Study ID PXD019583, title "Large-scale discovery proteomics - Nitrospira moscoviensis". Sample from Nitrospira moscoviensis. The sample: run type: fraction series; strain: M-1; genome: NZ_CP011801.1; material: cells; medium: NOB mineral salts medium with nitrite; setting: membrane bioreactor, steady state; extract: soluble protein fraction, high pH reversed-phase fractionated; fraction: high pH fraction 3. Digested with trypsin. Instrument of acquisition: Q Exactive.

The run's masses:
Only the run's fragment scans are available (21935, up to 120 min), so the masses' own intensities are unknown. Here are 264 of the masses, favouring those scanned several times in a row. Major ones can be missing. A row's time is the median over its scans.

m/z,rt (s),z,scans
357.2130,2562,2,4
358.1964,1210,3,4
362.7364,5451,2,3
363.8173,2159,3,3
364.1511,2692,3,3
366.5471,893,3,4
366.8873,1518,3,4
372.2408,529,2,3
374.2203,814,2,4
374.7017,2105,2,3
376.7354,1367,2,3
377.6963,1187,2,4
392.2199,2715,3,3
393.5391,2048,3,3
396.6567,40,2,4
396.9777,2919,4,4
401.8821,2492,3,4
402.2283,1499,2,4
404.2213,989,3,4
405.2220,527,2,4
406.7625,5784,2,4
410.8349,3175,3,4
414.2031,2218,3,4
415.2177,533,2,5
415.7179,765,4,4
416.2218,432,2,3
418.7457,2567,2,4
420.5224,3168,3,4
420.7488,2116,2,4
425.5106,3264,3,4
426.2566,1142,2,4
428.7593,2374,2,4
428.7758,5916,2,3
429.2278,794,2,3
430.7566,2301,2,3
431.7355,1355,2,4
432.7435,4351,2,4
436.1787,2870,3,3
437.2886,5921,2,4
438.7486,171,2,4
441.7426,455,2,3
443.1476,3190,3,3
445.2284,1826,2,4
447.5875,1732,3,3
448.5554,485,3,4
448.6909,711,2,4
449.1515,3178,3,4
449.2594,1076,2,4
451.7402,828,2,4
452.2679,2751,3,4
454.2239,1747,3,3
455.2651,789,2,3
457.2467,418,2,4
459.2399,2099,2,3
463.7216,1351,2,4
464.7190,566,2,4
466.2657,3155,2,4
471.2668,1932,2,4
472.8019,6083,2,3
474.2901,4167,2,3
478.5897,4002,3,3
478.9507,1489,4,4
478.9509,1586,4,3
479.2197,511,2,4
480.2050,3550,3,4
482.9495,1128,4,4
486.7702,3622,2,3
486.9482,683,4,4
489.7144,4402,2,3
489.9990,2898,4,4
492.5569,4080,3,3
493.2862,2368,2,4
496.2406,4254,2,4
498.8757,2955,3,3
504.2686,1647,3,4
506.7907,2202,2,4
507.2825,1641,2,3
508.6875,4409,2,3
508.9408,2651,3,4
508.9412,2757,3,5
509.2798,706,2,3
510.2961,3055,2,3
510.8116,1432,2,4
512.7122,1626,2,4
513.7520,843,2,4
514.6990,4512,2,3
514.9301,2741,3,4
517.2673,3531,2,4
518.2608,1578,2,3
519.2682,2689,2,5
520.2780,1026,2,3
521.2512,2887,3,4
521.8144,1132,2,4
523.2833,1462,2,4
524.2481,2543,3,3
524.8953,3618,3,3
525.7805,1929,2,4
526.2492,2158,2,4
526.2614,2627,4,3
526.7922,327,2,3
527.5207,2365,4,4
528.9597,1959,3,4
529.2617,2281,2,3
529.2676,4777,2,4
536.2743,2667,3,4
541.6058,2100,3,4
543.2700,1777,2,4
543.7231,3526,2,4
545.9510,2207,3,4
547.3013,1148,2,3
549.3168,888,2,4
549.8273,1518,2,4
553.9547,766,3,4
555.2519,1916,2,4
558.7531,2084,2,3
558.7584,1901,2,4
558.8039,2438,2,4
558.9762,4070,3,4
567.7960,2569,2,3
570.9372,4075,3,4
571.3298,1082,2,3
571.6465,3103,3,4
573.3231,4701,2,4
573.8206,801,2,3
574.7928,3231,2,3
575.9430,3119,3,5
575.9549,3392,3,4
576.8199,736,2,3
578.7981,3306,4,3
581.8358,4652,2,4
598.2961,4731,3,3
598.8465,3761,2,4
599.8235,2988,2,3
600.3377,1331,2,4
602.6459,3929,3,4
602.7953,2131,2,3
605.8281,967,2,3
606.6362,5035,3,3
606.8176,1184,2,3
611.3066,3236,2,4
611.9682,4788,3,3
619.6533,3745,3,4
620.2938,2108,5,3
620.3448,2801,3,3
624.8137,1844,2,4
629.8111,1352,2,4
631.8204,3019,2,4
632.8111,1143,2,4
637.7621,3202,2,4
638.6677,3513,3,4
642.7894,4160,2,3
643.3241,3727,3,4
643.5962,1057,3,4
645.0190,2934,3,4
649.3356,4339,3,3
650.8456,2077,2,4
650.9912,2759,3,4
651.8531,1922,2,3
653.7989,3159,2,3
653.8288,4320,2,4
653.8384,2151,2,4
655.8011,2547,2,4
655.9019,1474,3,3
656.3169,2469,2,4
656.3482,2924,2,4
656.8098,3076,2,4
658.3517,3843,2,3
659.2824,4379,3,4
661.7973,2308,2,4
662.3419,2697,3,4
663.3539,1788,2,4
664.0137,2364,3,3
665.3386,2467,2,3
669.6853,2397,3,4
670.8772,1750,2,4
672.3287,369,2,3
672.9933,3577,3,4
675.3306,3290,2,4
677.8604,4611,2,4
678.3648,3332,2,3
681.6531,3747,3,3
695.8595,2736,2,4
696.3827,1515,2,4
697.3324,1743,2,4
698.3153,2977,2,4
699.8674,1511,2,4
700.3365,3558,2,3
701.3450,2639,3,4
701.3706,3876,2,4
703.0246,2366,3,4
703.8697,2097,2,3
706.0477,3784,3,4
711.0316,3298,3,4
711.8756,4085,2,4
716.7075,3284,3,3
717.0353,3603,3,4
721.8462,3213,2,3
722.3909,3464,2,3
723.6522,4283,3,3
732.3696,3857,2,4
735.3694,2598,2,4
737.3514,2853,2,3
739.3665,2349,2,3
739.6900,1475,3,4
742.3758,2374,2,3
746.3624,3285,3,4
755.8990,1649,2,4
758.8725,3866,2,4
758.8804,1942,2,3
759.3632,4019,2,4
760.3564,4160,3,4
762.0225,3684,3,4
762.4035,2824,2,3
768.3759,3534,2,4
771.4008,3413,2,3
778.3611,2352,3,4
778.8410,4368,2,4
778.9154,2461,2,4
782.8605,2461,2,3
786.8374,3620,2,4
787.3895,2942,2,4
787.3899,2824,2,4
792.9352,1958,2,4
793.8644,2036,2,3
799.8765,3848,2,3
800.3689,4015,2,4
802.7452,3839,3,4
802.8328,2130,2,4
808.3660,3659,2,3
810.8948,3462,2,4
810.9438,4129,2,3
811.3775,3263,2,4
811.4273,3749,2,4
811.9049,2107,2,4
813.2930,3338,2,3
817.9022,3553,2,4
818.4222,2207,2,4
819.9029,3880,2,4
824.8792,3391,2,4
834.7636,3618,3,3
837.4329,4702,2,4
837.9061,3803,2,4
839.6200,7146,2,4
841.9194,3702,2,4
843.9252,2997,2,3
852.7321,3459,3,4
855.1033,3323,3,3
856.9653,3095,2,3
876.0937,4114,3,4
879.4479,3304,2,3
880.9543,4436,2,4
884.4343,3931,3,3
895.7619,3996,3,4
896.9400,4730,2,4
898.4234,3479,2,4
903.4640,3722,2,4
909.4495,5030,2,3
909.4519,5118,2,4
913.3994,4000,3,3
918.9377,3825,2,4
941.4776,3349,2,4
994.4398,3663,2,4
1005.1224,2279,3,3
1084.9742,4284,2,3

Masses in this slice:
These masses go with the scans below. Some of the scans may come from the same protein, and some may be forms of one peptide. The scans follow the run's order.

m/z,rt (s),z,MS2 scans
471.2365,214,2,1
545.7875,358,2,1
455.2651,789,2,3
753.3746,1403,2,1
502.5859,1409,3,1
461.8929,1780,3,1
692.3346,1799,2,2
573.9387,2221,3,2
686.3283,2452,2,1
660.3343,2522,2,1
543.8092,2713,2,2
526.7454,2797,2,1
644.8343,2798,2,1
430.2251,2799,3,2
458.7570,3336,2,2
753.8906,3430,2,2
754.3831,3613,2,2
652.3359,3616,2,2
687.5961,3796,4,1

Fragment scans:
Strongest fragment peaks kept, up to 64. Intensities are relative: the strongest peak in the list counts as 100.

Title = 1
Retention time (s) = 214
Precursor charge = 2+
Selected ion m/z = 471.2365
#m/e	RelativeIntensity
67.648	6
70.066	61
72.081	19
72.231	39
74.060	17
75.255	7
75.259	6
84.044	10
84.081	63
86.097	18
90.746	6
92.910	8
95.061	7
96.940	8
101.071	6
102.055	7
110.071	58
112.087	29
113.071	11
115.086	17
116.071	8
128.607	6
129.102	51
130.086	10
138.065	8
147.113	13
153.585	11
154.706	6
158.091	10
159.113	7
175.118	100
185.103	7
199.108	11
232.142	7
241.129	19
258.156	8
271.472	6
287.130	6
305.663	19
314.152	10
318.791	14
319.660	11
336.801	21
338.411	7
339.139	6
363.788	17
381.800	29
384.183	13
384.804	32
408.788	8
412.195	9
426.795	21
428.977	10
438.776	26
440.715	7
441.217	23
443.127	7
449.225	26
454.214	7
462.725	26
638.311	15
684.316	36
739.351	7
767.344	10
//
Ions assigned:
y1+	175.118
y3+	441.217
y4++	314.152
y5+	684.316
b2+	258.156
b5+	638.311
b5++	319.660
b6+	767.344
b6++	384.183
y1-NH3+	158.091
y2-NH3+	287.130
y6-NH3++	412.195
b2-NH3+	241.129
a1+	74.060
precursor-NH3++	462.725
imm(E-H2O)	84.044
imm(E)	102.055
imm(H)	110.071
imm(R-NH3)	112.087
Candidate: TRGWHER, probability 95%
Source protein: Lipoprotein (NITMOv2_0584, A0A0K2G7W4)

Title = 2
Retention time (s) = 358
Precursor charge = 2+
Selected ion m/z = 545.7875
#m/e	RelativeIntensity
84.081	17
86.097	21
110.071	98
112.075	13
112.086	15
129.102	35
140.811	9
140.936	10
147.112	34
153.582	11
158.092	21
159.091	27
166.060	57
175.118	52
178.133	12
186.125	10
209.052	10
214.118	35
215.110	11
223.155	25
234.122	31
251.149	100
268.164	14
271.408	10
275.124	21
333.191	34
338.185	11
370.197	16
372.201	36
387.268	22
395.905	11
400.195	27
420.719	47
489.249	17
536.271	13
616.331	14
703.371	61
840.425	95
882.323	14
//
Ions assigned:
y1+	175.118
y3+	387.268
y5+	616.331
y6+	703.371
y7+	840.425
y7++	420.719
y8++	489.249
b2+	251.149
y1-NH3+	158.092
b3-H2O+	370.197
a2+	223.155
internal HH	275.124
imm(L/I)	86.097
imm(H)	110.071
imm(R-NH3)	112.086
Candidate: LHHSNDVLR, probability 99%
Source protein: histidine kinase (NITMOv2_2703, A0A0K2GE31)

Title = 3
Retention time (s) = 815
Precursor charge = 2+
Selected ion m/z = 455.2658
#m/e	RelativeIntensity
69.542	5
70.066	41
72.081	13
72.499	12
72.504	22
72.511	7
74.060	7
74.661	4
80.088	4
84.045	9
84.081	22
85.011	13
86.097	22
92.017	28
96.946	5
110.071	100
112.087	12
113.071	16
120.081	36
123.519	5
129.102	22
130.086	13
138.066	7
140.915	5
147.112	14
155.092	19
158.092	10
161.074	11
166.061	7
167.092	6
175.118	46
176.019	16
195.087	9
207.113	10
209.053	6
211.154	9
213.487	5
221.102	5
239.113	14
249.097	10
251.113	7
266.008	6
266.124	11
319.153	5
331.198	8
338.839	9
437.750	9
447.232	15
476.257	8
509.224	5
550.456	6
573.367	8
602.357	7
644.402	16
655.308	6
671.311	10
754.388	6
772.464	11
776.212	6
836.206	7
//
Ions assigned:
y1+	175.118
y5+	573.367
y6+	644.402
y7+	772.464
b2+	266.124
y1-NH3+	158.092
b2-NH3+	249.097
b3-H2O+	319.153
imm(T)	74.060
imm(Q-NH3)	84.045
imm(L/I)	86.097
imm(H)	110.071
imm(R-NH3)	112.087
Candidate: HQAALTLR, probability 98%
Source protein: Uncharacterized protein (NITMOv2_0582, A0A0K2G7T6)

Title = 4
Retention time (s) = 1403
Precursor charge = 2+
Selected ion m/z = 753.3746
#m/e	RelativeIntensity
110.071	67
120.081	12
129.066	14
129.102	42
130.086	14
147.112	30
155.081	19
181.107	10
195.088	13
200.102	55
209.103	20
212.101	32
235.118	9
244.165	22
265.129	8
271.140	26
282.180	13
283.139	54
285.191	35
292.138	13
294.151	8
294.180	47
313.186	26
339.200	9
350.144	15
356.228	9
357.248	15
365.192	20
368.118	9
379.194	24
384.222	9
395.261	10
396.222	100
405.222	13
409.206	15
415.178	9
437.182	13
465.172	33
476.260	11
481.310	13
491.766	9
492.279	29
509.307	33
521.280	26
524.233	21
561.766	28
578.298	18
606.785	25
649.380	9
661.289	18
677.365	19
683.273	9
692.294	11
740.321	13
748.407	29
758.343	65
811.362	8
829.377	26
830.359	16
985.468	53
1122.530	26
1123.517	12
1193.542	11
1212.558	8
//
Ions assigned:
y1+	147.112
y2+	294.180
y3+	409.206
y4+	524.233
y5+	661.289
y6+	758.343
y7+	829.377
y9+	985.468
y10+	1122.530
y10++	561.766
b2+	129.066
b3+	200.102
b4+	313.186
b5+	384.222
b6+	521.280
b7+	578.298
b8+	677.365
b9+	748.407
b11++	491.766
b13+	1212.558
b13++	606.785
y1-H2O+	129.102
y1-NH3+	130.086
y7-H2O+	811.362
a4+	285.191
a5+	356.228
internal AH-CO	181.107
internal HG	195.088
internal AH	209.103
internal PH	235.118
internal PHD	350.144
internal AHGV	365.192
internal HDD	368.118
internal VAPH	405.222
internal PHDD	465.172
imm(H)	110.071
imm(F)	120.081
Candidate: AGAIAHGVAPHDDFK, probability 99%
Source protein: Appr-1-p processing enzyme family protein (NITMOv2_0033, A0A0K2G7B8)

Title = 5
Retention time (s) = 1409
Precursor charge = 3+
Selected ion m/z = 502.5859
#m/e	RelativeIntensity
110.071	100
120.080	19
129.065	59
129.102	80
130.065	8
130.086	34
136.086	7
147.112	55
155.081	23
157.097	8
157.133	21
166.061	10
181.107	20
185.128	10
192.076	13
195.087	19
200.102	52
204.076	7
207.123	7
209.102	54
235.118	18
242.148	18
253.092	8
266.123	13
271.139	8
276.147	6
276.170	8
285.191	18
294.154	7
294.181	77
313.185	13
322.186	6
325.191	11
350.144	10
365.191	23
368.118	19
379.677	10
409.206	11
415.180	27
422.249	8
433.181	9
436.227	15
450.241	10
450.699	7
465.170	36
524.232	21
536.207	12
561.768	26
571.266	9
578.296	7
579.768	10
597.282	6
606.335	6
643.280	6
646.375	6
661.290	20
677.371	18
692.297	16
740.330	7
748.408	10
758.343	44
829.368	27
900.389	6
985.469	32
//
Same neutral mass as scan 4, in a different charge state and at about the same time. The peaks in common include that scan's y1+, y2+, y3+, y4+, y5+, y6+, y9+ and y10++.
Ions assigned:
y1+	147.112
y2+	294.181
y3+	409.206
y4+	524.232
y5+	661.290
y6+	758.343
y6++	379.677
y9+	985.469
y10++	561.768
y11++	597.282
b2+	129.065
b3+	200.102
b4+	313.185
b8+	677.371
b9+	748.408
y1-H2O+	129.102
y1-NH3+	130.086
y2-H2O+	276.170
y5-H2O+	643.280
y6-H2O+	740.330
a4+	285.191
internal GV	157.097
internal AI-CO	157.133
internal AH-CO	181.107
internal AI	185.128
internal HG	195.087
internal PH-CO	207.123
internal AH	209.102
internal PH	235.118
internal GAI	242.148
internal HD	253.092
internal AHG	266.123
internal HGV	294.154
internal IAH	322.186
internal PHD	350.144
internal AHGV	365.191
internal HDD	368.118
internal PHDD	465.170
imm(H)	110.071
imm(F)	120.080
Candidate: AGAIAHGVAPHDDFK, probability 99%
Source protein: Appr-1-p processing enzyme family protein (NITMOv2_0033, A0A0K2G7B8)

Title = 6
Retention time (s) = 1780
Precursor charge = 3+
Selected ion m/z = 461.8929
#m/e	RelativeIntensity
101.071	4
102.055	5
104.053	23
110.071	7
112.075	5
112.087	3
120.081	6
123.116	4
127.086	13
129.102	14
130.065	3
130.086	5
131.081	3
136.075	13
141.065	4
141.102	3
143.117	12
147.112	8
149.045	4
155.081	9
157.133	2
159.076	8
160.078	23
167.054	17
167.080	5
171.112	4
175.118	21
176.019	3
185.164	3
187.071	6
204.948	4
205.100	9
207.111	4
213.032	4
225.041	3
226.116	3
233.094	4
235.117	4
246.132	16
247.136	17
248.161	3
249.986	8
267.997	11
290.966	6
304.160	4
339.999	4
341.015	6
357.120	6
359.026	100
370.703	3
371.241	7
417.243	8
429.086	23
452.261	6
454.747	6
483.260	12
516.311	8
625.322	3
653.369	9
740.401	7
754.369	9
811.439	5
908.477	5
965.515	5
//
Ions assigned:
y1+	175.118
y2+	304.160
y3+	417.243
y4+	516.311
y5+	653.369
y6+	740.401
y6++	370.703
y7+	811.439
y8++	454.747
y9+	965.515
y9++	483.260
b2+	233.094
a2+	205.100
internal GPA	226.116
imm(E)	102.055
imm(M)	104.053
imm(H)	110.071
imm(R-NH3)	112.087
Candidate: MTGEGPASHVLER, probability 99%
Source protein: RDD domain-containing protein (NITMOv2_0867, A0A0K2G9M6)

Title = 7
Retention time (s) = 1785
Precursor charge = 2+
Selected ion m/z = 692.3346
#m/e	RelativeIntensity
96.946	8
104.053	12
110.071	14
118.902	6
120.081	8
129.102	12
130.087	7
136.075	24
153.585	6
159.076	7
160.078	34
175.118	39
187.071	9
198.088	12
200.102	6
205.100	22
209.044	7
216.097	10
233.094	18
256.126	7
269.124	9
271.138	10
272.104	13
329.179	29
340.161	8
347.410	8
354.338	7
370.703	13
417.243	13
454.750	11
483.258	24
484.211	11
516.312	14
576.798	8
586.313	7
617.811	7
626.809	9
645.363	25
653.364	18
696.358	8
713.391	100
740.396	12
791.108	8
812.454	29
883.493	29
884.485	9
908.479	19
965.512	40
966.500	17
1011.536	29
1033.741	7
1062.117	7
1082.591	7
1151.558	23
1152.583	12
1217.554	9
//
The same neutral mass as scan 6, at another charge and at about the same time. Recurring here: that scan's y3+, y4+, y5+, y6+, y6++, y8++, y9+ and y9++.
Ions assigned:
y1+	175.118
y3+	417.243
y4+	516.312
y5+	653.364
y6+	740.396
y6++	370.703
y8+	908.479
y8++	454.750
y9+	965.512
y9++	483.258
y11+	1151.558
y12++	626.809
b2+	233.094
b10++	484.211
y12-H2O++	617.811
b3-H2O+	272.104
a2+	205.100
internal PAS	256.126
imm(M)	104.053
imm(H)	110.071
Candidate: MTGEGPASHVLER, probability 99%
Source protein: RDD domain-containing protein (NITMOv2_0867, A0A0K2G9M6)
Apparently also in the isolation window: GSASAGAAVPASPSVR/2 at m/z 692.86, with b3+ 216.097, y7+ 713.391, y8+ 812.454, y9+ 883.493, y12+ 1082.591

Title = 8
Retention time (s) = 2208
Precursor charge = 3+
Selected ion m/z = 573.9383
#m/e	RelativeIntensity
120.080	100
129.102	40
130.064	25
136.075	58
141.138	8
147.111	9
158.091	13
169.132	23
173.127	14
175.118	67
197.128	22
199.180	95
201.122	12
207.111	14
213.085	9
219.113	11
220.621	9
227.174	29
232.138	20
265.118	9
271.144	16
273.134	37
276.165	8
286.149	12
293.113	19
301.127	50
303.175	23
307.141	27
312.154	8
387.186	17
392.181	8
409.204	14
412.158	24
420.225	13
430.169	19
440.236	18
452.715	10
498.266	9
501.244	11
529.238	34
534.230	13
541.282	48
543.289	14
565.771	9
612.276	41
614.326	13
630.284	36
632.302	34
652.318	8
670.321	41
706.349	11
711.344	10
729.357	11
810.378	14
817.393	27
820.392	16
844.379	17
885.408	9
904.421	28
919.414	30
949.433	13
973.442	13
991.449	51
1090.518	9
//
Ions assigned:
y1+	175.118
y2+	303.175
y3+	440.236
y3++	220.621
y4+	541.282
y4++	271.144
y5+	670.321
y6+	817.393
y6++	409.204
y7+	904.421
y7++	452.715
y8+	991.449
y9+	1090.518
b2+	301.127
b3+	430.169
b4+	529.238
b5+	630.284
b6+	729.357
y1-NH3+	158.091
y2-NH3+	286.149
y5-H2O+	652.318
y8-H2O+	973.442
b3-H2O+	412.158
b5-H2O+	612.276
b6-H2O+	711.344
b8-H2O+	885.408
a2+	273.134
internal VT-CO	173.127
internal VT	201.122
internal YE-CO	265.118
internal YE	293.113
internal YEV	392.181
imm(F)	120.080
imm(Y)	136.075
Candidate: HYEVTVSSFETHQR, probability 99%
Source protein: Uncharacterized protein (NITMOv2_0582, A0A0K2G7T6)
Apparently also in the isolation window: FRDDLYYR/2 at m/z 574.28, with y3+ 501.244, b4+ 534.230, y4+ 614.326, b6+ 810.378, y6+ 844.379

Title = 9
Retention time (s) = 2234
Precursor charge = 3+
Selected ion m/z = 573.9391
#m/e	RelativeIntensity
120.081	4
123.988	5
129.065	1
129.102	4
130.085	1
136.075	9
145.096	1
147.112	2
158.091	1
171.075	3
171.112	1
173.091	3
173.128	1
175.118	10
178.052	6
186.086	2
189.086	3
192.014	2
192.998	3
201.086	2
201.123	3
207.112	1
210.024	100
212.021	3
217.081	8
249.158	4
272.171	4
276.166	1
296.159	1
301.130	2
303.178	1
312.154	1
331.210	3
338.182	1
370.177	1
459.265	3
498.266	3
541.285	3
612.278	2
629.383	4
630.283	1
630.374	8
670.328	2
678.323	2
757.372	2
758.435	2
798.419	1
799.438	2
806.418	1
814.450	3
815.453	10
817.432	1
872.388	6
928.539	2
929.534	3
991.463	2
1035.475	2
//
Same precursor as scan 8 and at about the same time. Recurring here: scan 8's b2+, b5+, y1+, y2+, y4+, y5+ and y8+.
Ions assigned:
y1+	175.118
y2+	303.178
y4+	541.285
y5+	670.328
y8+	991.463
b2+	301.130
b5+	630.283
y1-NH3+	158.091
b5-H2O+	612.278
imm(F)	120.081
imm(Y)	136.075
Candidate: HYEVTVSSFETHQR, probability 90%
Source protein: Uncharacterized protein (NITMOv2_0582, A0A0K2G7T6)

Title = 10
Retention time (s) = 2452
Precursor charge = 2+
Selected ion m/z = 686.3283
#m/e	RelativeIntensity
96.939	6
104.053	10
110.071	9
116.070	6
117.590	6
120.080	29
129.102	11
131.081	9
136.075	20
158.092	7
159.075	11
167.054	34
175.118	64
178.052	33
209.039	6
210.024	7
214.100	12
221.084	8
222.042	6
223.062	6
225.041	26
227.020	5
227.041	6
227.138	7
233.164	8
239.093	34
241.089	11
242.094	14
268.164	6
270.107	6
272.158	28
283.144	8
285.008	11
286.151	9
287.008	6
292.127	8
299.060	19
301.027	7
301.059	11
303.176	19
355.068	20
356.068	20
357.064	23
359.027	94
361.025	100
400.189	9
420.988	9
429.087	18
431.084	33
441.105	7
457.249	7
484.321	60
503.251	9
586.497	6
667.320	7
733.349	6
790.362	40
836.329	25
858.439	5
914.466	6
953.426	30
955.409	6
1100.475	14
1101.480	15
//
Ions assigned:
y1+	175.118
y2+	303.176
y4+	503.251
y6+	733.349
y7+	790.362
y8+	953.426
b2+	159.075
b3+	272.158
y1-NH3+	158.092
y2-NH3+	286.151
a2+	131.081
imm(F)	120.080
imm(Y)	136.075
Candidate: SAIFYGTEAEQR, probability 99%
Source protein: Peptide methionine sulfoxide reductase MsrA (msrA, A0A0K2GK10)

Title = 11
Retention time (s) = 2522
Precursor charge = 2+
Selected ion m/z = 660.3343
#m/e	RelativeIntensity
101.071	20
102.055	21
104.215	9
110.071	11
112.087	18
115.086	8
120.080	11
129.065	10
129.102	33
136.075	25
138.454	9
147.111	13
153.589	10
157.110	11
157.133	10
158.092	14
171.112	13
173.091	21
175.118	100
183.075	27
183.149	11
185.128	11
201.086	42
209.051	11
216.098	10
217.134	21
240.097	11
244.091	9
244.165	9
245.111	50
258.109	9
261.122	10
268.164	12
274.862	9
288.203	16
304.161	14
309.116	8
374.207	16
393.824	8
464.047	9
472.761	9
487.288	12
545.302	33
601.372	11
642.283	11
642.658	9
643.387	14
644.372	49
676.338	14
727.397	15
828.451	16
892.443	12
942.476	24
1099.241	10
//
Ions assigned:
y1+	175.118
y2+	288.203
y4+	545.302
y5+	644.372
y7+	892.443
b2+	201.086
y1-NH3+	158.092
y7-CH4SO+	828.451
b2-H2O+	183.075
a1+	102.055
a2+	173.091
imm(Q)	101.071
imm(R-NH3)	112.087
Candidate: EAINTM(ox)VEQLR, probability 99%
Source protein: histidine kinase (NITMOv2_2703, A0A0K2GE31)

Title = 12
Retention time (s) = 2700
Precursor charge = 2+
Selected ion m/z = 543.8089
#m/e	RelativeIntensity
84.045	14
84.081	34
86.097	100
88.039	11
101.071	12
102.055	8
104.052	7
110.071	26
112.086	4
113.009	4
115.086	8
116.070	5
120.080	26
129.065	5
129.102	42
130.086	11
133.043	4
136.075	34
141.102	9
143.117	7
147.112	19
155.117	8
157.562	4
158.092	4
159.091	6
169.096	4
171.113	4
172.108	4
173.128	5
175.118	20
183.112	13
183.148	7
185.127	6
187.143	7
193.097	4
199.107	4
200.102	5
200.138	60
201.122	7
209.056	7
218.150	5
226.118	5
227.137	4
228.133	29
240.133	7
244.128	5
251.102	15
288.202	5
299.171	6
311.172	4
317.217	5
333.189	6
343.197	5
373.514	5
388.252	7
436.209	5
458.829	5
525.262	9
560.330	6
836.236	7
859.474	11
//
Ions assigned:
y1+	147.112
y2+	218.150
y3+	317.217
y4+	388.252
y6+	560.330
y9+	859.474
b2+	228.133
b3+	299.171
y1-H2O+	129.102
y1-NH3+	130.086
y2-NH3+	201.122
a2+	200.138
internal ATA-H2O	226.118
internal ATA	244.128
internal VATA	343.197
imm(E-H2O)	84.045
imm(K-NH3)	84.081
imm(L/I)	86.097
imm(E)	102.055
Candidate: NLAEVATAVAK, probability 99%
Source protein: histidine kinase (NITMOv2_2703, A0A0K2GE31)

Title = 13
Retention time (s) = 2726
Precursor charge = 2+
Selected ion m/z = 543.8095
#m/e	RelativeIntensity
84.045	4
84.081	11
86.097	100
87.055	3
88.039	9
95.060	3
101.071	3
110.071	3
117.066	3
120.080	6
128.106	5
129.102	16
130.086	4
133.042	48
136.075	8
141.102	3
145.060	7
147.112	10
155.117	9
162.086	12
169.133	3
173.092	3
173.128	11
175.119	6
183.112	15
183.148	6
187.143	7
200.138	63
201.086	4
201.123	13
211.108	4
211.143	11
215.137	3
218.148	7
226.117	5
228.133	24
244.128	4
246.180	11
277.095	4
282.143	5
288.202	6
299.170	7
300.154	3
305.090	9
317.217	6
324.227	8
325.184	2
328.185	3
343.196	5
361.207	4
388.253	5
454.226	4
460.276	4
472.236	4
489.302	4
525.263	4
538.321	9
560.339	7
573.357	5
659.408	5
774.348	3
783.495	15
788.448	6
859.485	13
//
Same precursor as scan 12 and at about the same time. The peaks in common include that scan's b2+, b3+, y1+, y2+, y3+, y4+, y6+ and y9+.
Ions assigned:
y1+	147.112
y2+	218.148
y3+	317.217
y4+	388.253
y5+	489.302
y6+	560.339
y7+	659.408
y8+	788.448
y9+	859.485
b2+	228.133
b3+	299.170
y1-H2O+	129.102
y1-NH3+	130.086
y2-NH3+	201.123
b2-NH3+	211.108
b3-NH3+	282.143
a1+	87.055
a2+	200.138
internal AT	173.092
internal AE	201.086
internal ATA-H2O	226.117
internal ATA	244.128
internal AEV	300.154
internal VATA	343.196
imm(E-H2O)	84.045
imm(K-NH3)	84.081
imm(L/I)	86.097
Candidate: NLAEVATAVAK, probability 99%
Source protein: histidine kinase (NITMOv2_2703, A0A0K2GE31)

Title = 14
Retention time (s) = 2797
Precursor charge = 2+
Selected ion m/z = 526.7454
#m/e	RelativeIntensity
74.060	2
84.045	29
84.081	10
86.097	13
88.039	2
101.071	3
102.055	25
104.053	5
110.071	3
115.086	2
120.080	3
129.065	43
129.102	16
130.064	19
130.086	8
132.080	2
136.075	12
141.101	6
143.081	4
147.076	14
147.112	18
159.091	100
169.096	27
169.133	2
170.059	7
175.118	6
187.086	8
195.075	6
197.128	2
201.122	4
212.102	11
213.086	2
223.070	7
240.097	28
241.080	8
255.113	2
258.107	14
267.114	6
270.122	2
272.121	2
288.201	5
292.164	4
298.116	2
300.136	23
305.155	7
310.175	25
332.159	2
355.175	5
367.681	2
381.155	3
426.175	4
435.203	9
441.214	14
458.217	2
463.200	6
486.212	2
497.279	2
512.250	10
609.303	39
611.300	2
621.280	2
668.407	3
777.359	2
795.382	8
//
Ions assigned:
y1+	147.112
y2+	310.175
y3+	441.214
y4+	512.250
y5+	609.303
y5++	305.155
y6+	795.382
b2+	258.107
y1-H2O+	129.102
y1-NH3+	130.086
y2-H2O+	292.164
b2-H2O+	240.097
b2-NH3+	241.080
b3-H2O+	426.175
a1+	102.055
internal PA-CO	141.101
internal PA	169.096
internal PAM	300.136
internal WPA	355.175
internal PAMY	463.200
internal WPAM	486.212
imm(E-H2O)	84.045
imm(K-NH3)	84.081
imm(Q)	101.071
imm(M)	104.053
imm(Y)	136.075
imm(W)	159.091
Candidate: EQWPAMYK, probability 99%
Source protein: Appr-1-p processing enzyme family protein (NITMOv2_0033, A0A0K2G7B8)

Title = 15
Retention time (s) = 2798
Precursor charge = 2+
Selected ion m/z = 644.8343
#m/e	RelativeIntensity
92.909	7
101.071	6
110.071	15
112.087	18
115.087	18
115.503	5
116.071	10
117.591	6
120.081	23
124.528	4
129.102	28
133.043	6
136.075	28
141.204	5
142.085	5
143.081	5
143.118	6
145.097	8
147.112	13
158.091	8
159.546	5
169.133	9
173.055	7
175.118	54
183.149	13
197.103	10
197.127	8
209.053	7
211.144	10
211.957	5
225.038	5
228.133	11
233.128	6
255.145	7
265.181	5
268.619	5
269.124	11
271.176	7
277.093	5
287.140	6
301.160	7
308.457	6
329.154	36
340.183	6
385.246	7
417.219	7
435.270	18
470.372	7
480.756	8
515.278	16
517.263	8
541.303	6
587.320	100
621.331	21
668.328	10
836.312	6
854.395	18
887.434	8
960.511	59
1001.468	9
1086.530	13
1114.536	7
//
Ions assigned:
y1+	175.118
y3+	435.270
y5+	621.331
y8+	960.511
y8++	480.756
y10++	587.320
b2+	173.055
b3+	329.154
b6+	668.328
b8+	854.395
b9+	1001.468
b10+	1114.536
y1-NH3+	158.091
y2-NH3+	271.176
a3+	301.160
internal PL-CO	183.149
internal PL	211.144
internal PLE	340.183
imm(R-NH3)	112.087
imm(F)	120.081
Candidate: DGRPLEGEFLR, probability 99%
Source protein: histidine kinase (NITMOv2_2703, A0A0K2GE31)

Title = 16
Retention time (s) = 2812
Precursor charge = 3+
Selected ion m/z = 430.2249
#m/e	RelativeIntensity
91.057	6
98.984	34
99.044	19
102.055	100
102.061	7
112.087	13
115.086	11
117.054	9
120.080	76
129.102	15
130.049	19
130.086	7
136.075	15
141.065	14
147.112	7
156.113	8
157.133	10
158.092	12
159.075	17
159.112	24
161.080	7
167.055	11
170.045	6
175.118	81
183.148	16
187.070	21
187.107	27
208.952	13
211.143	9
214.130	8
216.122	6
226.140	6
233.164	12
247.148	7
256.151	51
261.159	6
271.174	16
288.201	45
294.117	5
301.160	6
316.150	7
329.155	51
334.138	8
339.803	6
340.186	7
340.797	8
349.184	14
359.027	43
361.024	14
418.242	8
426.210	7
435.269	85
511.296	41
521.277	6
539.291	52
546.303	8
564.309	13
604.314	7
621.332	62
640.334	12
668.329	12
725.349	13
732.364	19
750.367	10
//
The same neutral mass as scan 15, in a different charge state and at about the same time. Recurring here: scan 15's b3+, b6+, y1+, y3+ and y5+.
Ions assigned:
y1+	175.118
y2+	288.201
y3+	435.269
y4+	564.309
y5+	621.332
y6+	750.367
b3+	329.155
b4+	426.210
b5+	539.291
b6+	668.329
b7+	725.349
y1-NH3+	158.092
y2-NH3+	271.174
y3-NH3+	418.242
y4-H2O+	546.303
y5-NH3+	604.314
y6-H2O+	732.364
b5-H2O+	521.277
a3+	301.160
a5+	511.296
a6+	640.334
internal EG-CO	159.075
internal PL-CO	183.148
internal EG	187.070
internal PL	211.143
internal GR	214.130
internal FL-CO	233.164
internal FL	261.159
internal GEF	334.138
internal PLE	340.186
imm(E)	102.055
imm(R-NH3)	112.087
imm(F)	120.080
Candidate: DGRPLEGEFLR, probability 99%
Source protein: histidine kinase (NITMOv2_2703, A0A0K2GE31)

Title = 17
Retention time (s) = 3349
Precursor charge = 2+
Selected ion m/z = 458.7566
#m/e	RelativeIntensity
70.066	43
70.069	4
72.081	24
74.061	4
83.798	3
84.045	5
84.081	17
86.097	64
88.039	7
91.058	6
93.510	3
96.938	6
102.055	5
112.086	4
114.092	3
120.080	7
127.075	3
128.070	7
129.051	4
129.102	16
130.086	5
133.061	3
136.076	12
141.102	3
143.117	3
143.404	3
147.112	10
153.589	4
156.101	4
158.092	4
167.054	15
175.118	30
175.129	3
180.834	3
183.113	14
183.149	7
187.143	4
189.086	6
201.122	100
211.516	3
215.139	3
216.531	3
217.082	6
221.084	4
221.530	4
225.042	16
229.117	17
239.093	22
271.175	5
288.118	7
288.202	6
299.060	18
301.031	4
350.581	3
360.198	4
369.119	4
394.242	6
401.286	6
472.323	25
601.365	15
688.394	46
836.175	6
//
Ions assigned:
y1+	175.118
y2+	288.202
y3+	401.286
y4+	472.323
y5+	601.365
y6+	688.394
b2+	229.117
y1-NH3+	158.092
y2-NH3+	271.175
a1+	88.039
a2+	201.122
internal SE-CO	189.086
internal SE	217.082
internal SEA	288.118
imm(E-H2O)	84.045
imm(L/I)	86.097
imm(E)	102.055
imm(R-NH3)	112.086
Candidate: DLSEALLR, probability 99%
Source protein: Uncharacterized protein (NITMOv2_3817, A0A0K2GHU9)

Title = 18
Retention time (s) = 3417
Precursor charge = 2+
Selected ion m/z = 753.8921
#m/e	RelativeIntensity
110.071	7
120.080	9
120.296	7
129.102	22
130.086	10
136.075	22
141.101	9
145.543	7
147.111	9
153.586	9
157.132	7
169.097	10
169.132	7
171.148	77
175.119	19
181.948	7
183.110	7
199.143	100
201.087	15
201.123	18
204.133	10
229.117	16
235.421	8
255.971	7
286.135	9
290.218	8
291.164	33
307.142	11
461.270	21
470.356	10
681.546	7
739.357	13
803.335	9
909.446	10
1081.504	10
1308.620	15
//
Ions assigned:
y1+	147.111
y2+	204.133
y3+	291.164
y5+	461.270
y7+	739.357
y13+	1308.620
b2+	199.143
y1-H2O+	129.102
y1-NH3+	130.086
a2+	171.148
internal VE-CO	201.123
internal VE	229.117
internal VEG	286.135
imm(Y)	136.075
Candidate: VVVEGNGLYDAVSGK, probability 90%
Source protein: Uncharacterized protein (NITMOv2_1708, A0A0K2GB04)

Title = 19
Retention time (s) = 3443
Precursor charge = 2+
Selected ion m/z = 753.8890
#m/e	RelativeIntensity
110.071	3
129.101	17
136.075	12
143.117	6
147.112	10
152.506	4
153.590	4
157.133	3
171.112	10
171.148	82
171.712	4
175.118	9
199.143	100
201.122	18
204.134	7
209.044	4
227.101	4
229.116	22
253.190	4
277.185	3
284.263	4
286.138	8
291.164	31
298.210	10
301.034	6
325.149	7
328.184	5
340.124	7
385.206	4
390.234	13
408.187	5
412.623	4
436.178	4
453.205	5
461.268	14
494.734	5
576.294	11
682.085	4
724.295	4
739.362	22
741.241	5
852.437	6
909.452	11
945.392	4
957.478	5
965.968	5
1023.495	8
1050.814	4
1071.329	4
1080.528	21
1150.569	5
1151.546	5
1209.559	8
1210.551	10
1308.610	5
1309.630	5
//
The same precursor as scan 18 and at about the same time. Recurring here: that scan's b2+, y1+, y2+, y3+, y5+, y7+ and y13+.
Ions assigned:
y1+	147.112
y2+	204.134
y3+	291.164
y4+	390.234
y5+	461.268
y6+	576.294
y7+	739.362
y8+	852.437
y9+	909.452
y10+	1023.495
y11+	1080.528
y12+	1209.559
y13+	1308.610
b2+	199.143
b3+	298.210
y1-H2O+	129.101
a2+	171.148
internal GL-CO	143.117
internal GL	171.112
internal VE-CO	201.122
internal VE	229.116
internal VEG	286.138
internal VVE	328.184
internal VVEG	385.206
imm(Y)	136.075
Candidate: VVVEGNGLYDAVSGK, probability 99%
Source protein: Uncharacterized protein (NITMOv2_1708, A0A0K2GB04)

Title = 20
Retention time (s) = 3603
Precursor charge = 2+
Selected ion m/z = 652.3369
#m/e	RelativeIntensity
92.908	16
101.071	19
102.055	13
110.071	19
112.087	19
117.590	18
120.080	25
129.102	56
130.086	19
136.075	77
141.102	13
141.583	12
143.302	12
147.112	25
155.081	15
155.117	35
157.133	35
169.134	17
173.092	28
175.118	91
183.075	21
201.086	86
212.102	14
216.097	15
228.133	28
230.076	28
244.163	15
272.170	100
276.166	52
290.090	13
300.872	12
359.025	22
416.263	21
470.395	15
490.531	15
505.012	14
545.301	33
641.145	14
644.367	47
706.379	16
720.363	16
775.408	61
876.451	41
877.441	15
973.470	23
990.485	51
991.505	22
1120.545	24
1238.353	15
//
Compared with scan 11, this peptide measures about 15.99 Da lighter. The peaks in common include scan 11's b2+, y1+, y4+ and y5+. Shifted by that mass: that scan's y7+ to 876.451.
Ions assigned:
y1+	175.118
y3+	416.263
y4+	545.301
y5+	644.367
y6+	775.408
y7+	876.451
y8+	990.485
b2+	201.086
y8-NH3+	973.470
b2-H2O+	183.075
a1+	102.055
a2+	173.092
imm(Q)	101.071
imm(R-NH3)	112.087
Candidate: EAINTMVEQLR, probability 99%
Source protein: histidine kinase (NITMOv2_2703, A0A0K2GE31)

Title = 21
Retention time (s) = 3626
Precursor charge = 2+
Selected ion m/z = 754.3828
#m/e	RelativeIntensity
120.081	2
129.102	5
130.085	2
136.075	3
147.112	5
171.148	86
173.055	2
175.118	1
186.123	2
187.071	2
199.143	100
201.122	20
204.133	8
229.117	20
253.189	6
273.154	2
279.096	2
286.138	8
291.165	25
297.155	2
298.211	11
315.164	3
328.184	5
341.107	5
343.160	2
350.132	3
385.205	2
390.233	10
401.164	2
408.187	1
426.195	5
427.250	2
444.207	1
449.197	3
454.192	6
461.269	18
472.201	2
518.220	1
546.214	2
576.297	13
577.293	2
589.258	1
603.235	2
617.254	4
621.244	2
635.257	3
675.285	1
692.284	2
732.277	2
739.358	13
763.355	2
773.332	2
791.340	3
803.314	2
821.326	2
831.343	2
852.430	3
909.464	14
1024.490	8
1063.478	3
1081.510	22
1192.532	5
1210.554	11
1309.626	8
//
Relative to scan 18, the neutral mass is about 0.98 Da heavier. The peaks in common include scan 18's b2+, y1+, y2+, y3+, y5+ and y7+. Shifted by that mass: scan 18's y13+ to 1309.626.
Ions assigned:
y1+	147.112
y2+	204.133
y3+	291.165
y4+	390.233
y5+	461.269
y6+	576.297
y7+	739.358
y9+	909.464
y10+	1024.490
y11+	1081.510
y12+	1210.554
y13+	1309.626
b2+	199.143
b3+	298.211
b4+	427.250
y1-H2O+	129.102
y1-NH3+	130.085
y2-H2O+	186.123
y3-H2O+	273.154
y12-H2O+	1192.532
a2+	171.148
internal GN(deam)	173.055
internal EG	187.071
internal VE-CO	201.122
internal VE	229.117
internal YD	279.096
internal VEG	286.138
internal AVSG	315.164
internal VVE	328.184
internal GN(deam)GL	343.160
internal YDA	350.132
internal VVEG	385.205
internal VEGN(deam)	401.164
internal N(deam)GLY	449.197
imm(Y)	136.075
Candidate: VVVEGN(deam)GLYDAVSGK, probability 99%
Source protein: Uncharacterized protein (NITMOv2_1708, A0A0K2GB04)

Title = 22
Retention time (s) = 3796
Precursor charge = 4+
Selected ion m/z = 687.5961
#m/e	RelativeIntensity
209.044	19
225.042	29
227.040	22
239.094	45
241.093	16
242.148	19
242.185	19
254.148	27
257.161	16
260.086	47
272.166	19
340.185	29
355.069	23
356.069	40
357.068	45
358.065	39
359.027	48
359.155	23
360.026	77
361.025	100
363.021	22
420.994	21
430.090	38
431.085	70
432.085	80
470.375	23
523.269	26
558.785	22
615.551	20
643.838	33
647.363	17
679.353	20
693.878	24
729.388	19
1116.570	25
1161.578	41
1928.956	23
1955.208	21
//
Ions assigned: no assignments
Candidate: no reliable match

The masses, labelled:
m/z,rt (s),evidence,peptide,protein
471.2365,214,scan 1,TRGWHER,Lipoprotein (A0A0K2G7W4)
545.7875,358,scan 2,LHHSNDVLR,histidine kinase (A0A0K2GE31)
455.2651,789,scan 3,HQAALTLR,Uncharacterized protein (A0A0K2G7T6)
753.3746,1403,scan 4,AGAIAHGVAPHDDFK,Appr-1-p processing enzyme family protein (A0A0K2G7B8)
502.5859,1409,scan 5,AGAIAHGVAPHDDFK,Appr-1-p processing enzyme family protein (A0A0K2G7B8)
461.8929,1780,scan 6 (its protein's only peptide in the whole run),MTGEGPASHVLER,RDD domain-containing protein (A0A0K2G9M6) (rests on one peptide)
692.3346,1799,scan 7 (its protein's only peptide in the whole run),MTGEGPASHVLER,RDD domain-containing protein (A0A0K2G9M6) (rests on one peptide)
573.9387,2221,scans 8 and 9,HYEVTVSSFETHQR,Uncharacterized protein (A0A0K2G7T6)
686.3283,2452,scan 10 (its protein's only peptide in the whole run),SAIFYGTEAEQR,msrA (rests on one peptide)
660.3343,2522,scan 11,EAINTM(ox)VEQLR,histidine kinase (A0A0K2GE31)
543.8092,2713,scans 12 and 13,NLAEVATAVAK,histidine kinase (A0A0K2GE31)
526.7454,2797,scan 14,EQWPAMYK,Appr-1-p processing enzyme family protein (A0A0K2G7B8)
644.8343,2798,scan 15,DGRPLEGEFLR,histidine kinase (A0A0K2GE31)
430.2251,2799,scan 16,DGRPLEGEFLR,histidine kinase (A0A0K2GE31)
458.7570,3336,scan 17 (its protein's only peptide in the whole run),DLSEALLR,Uncharacterized protein (A0A0K2GHU9) (rests on one peptide)
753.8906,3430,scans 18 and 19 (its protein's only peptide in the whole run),VVVEGNGLYDAVSGK,Uncharacterized protein (A0A0K2GB04) (rests on one peptide)
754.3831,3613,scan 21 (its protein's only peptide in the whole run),VVVEGN(deam)GLYDAVSGK,Uncharacterized protein (A0A0K2GB04) (rests on one peptide)
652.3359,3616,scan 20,EAINTMVEQLR,histidine kinase (A0A0K2GE31)
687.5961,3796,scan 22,unknown,-

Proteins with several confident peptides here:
- Scans 2, 11, 12, 13, 15, 16 and 20: 4 peptides of histidine kinase (NITMOv2_2703, A0A0K2GE31). These scans cover residues 149-159, 254-264, 500-510 and 1969-1977 of its 2099 residues.
- Scans 3, 8 and 9: 2 peptides of Uncharacterized protein (NITMOv2_0582, A0A0K2G7T6). These scans cover residues 84-91 and 110-123 of its 123 residues.
- Scans 4, 5 and 14: 2 peptides of Appr-1-p processing enzyme family protein (NITMOv2_0033, A0A0K2G7B8). These scans cover residues 14-28 and 37-44 of its 161 residues.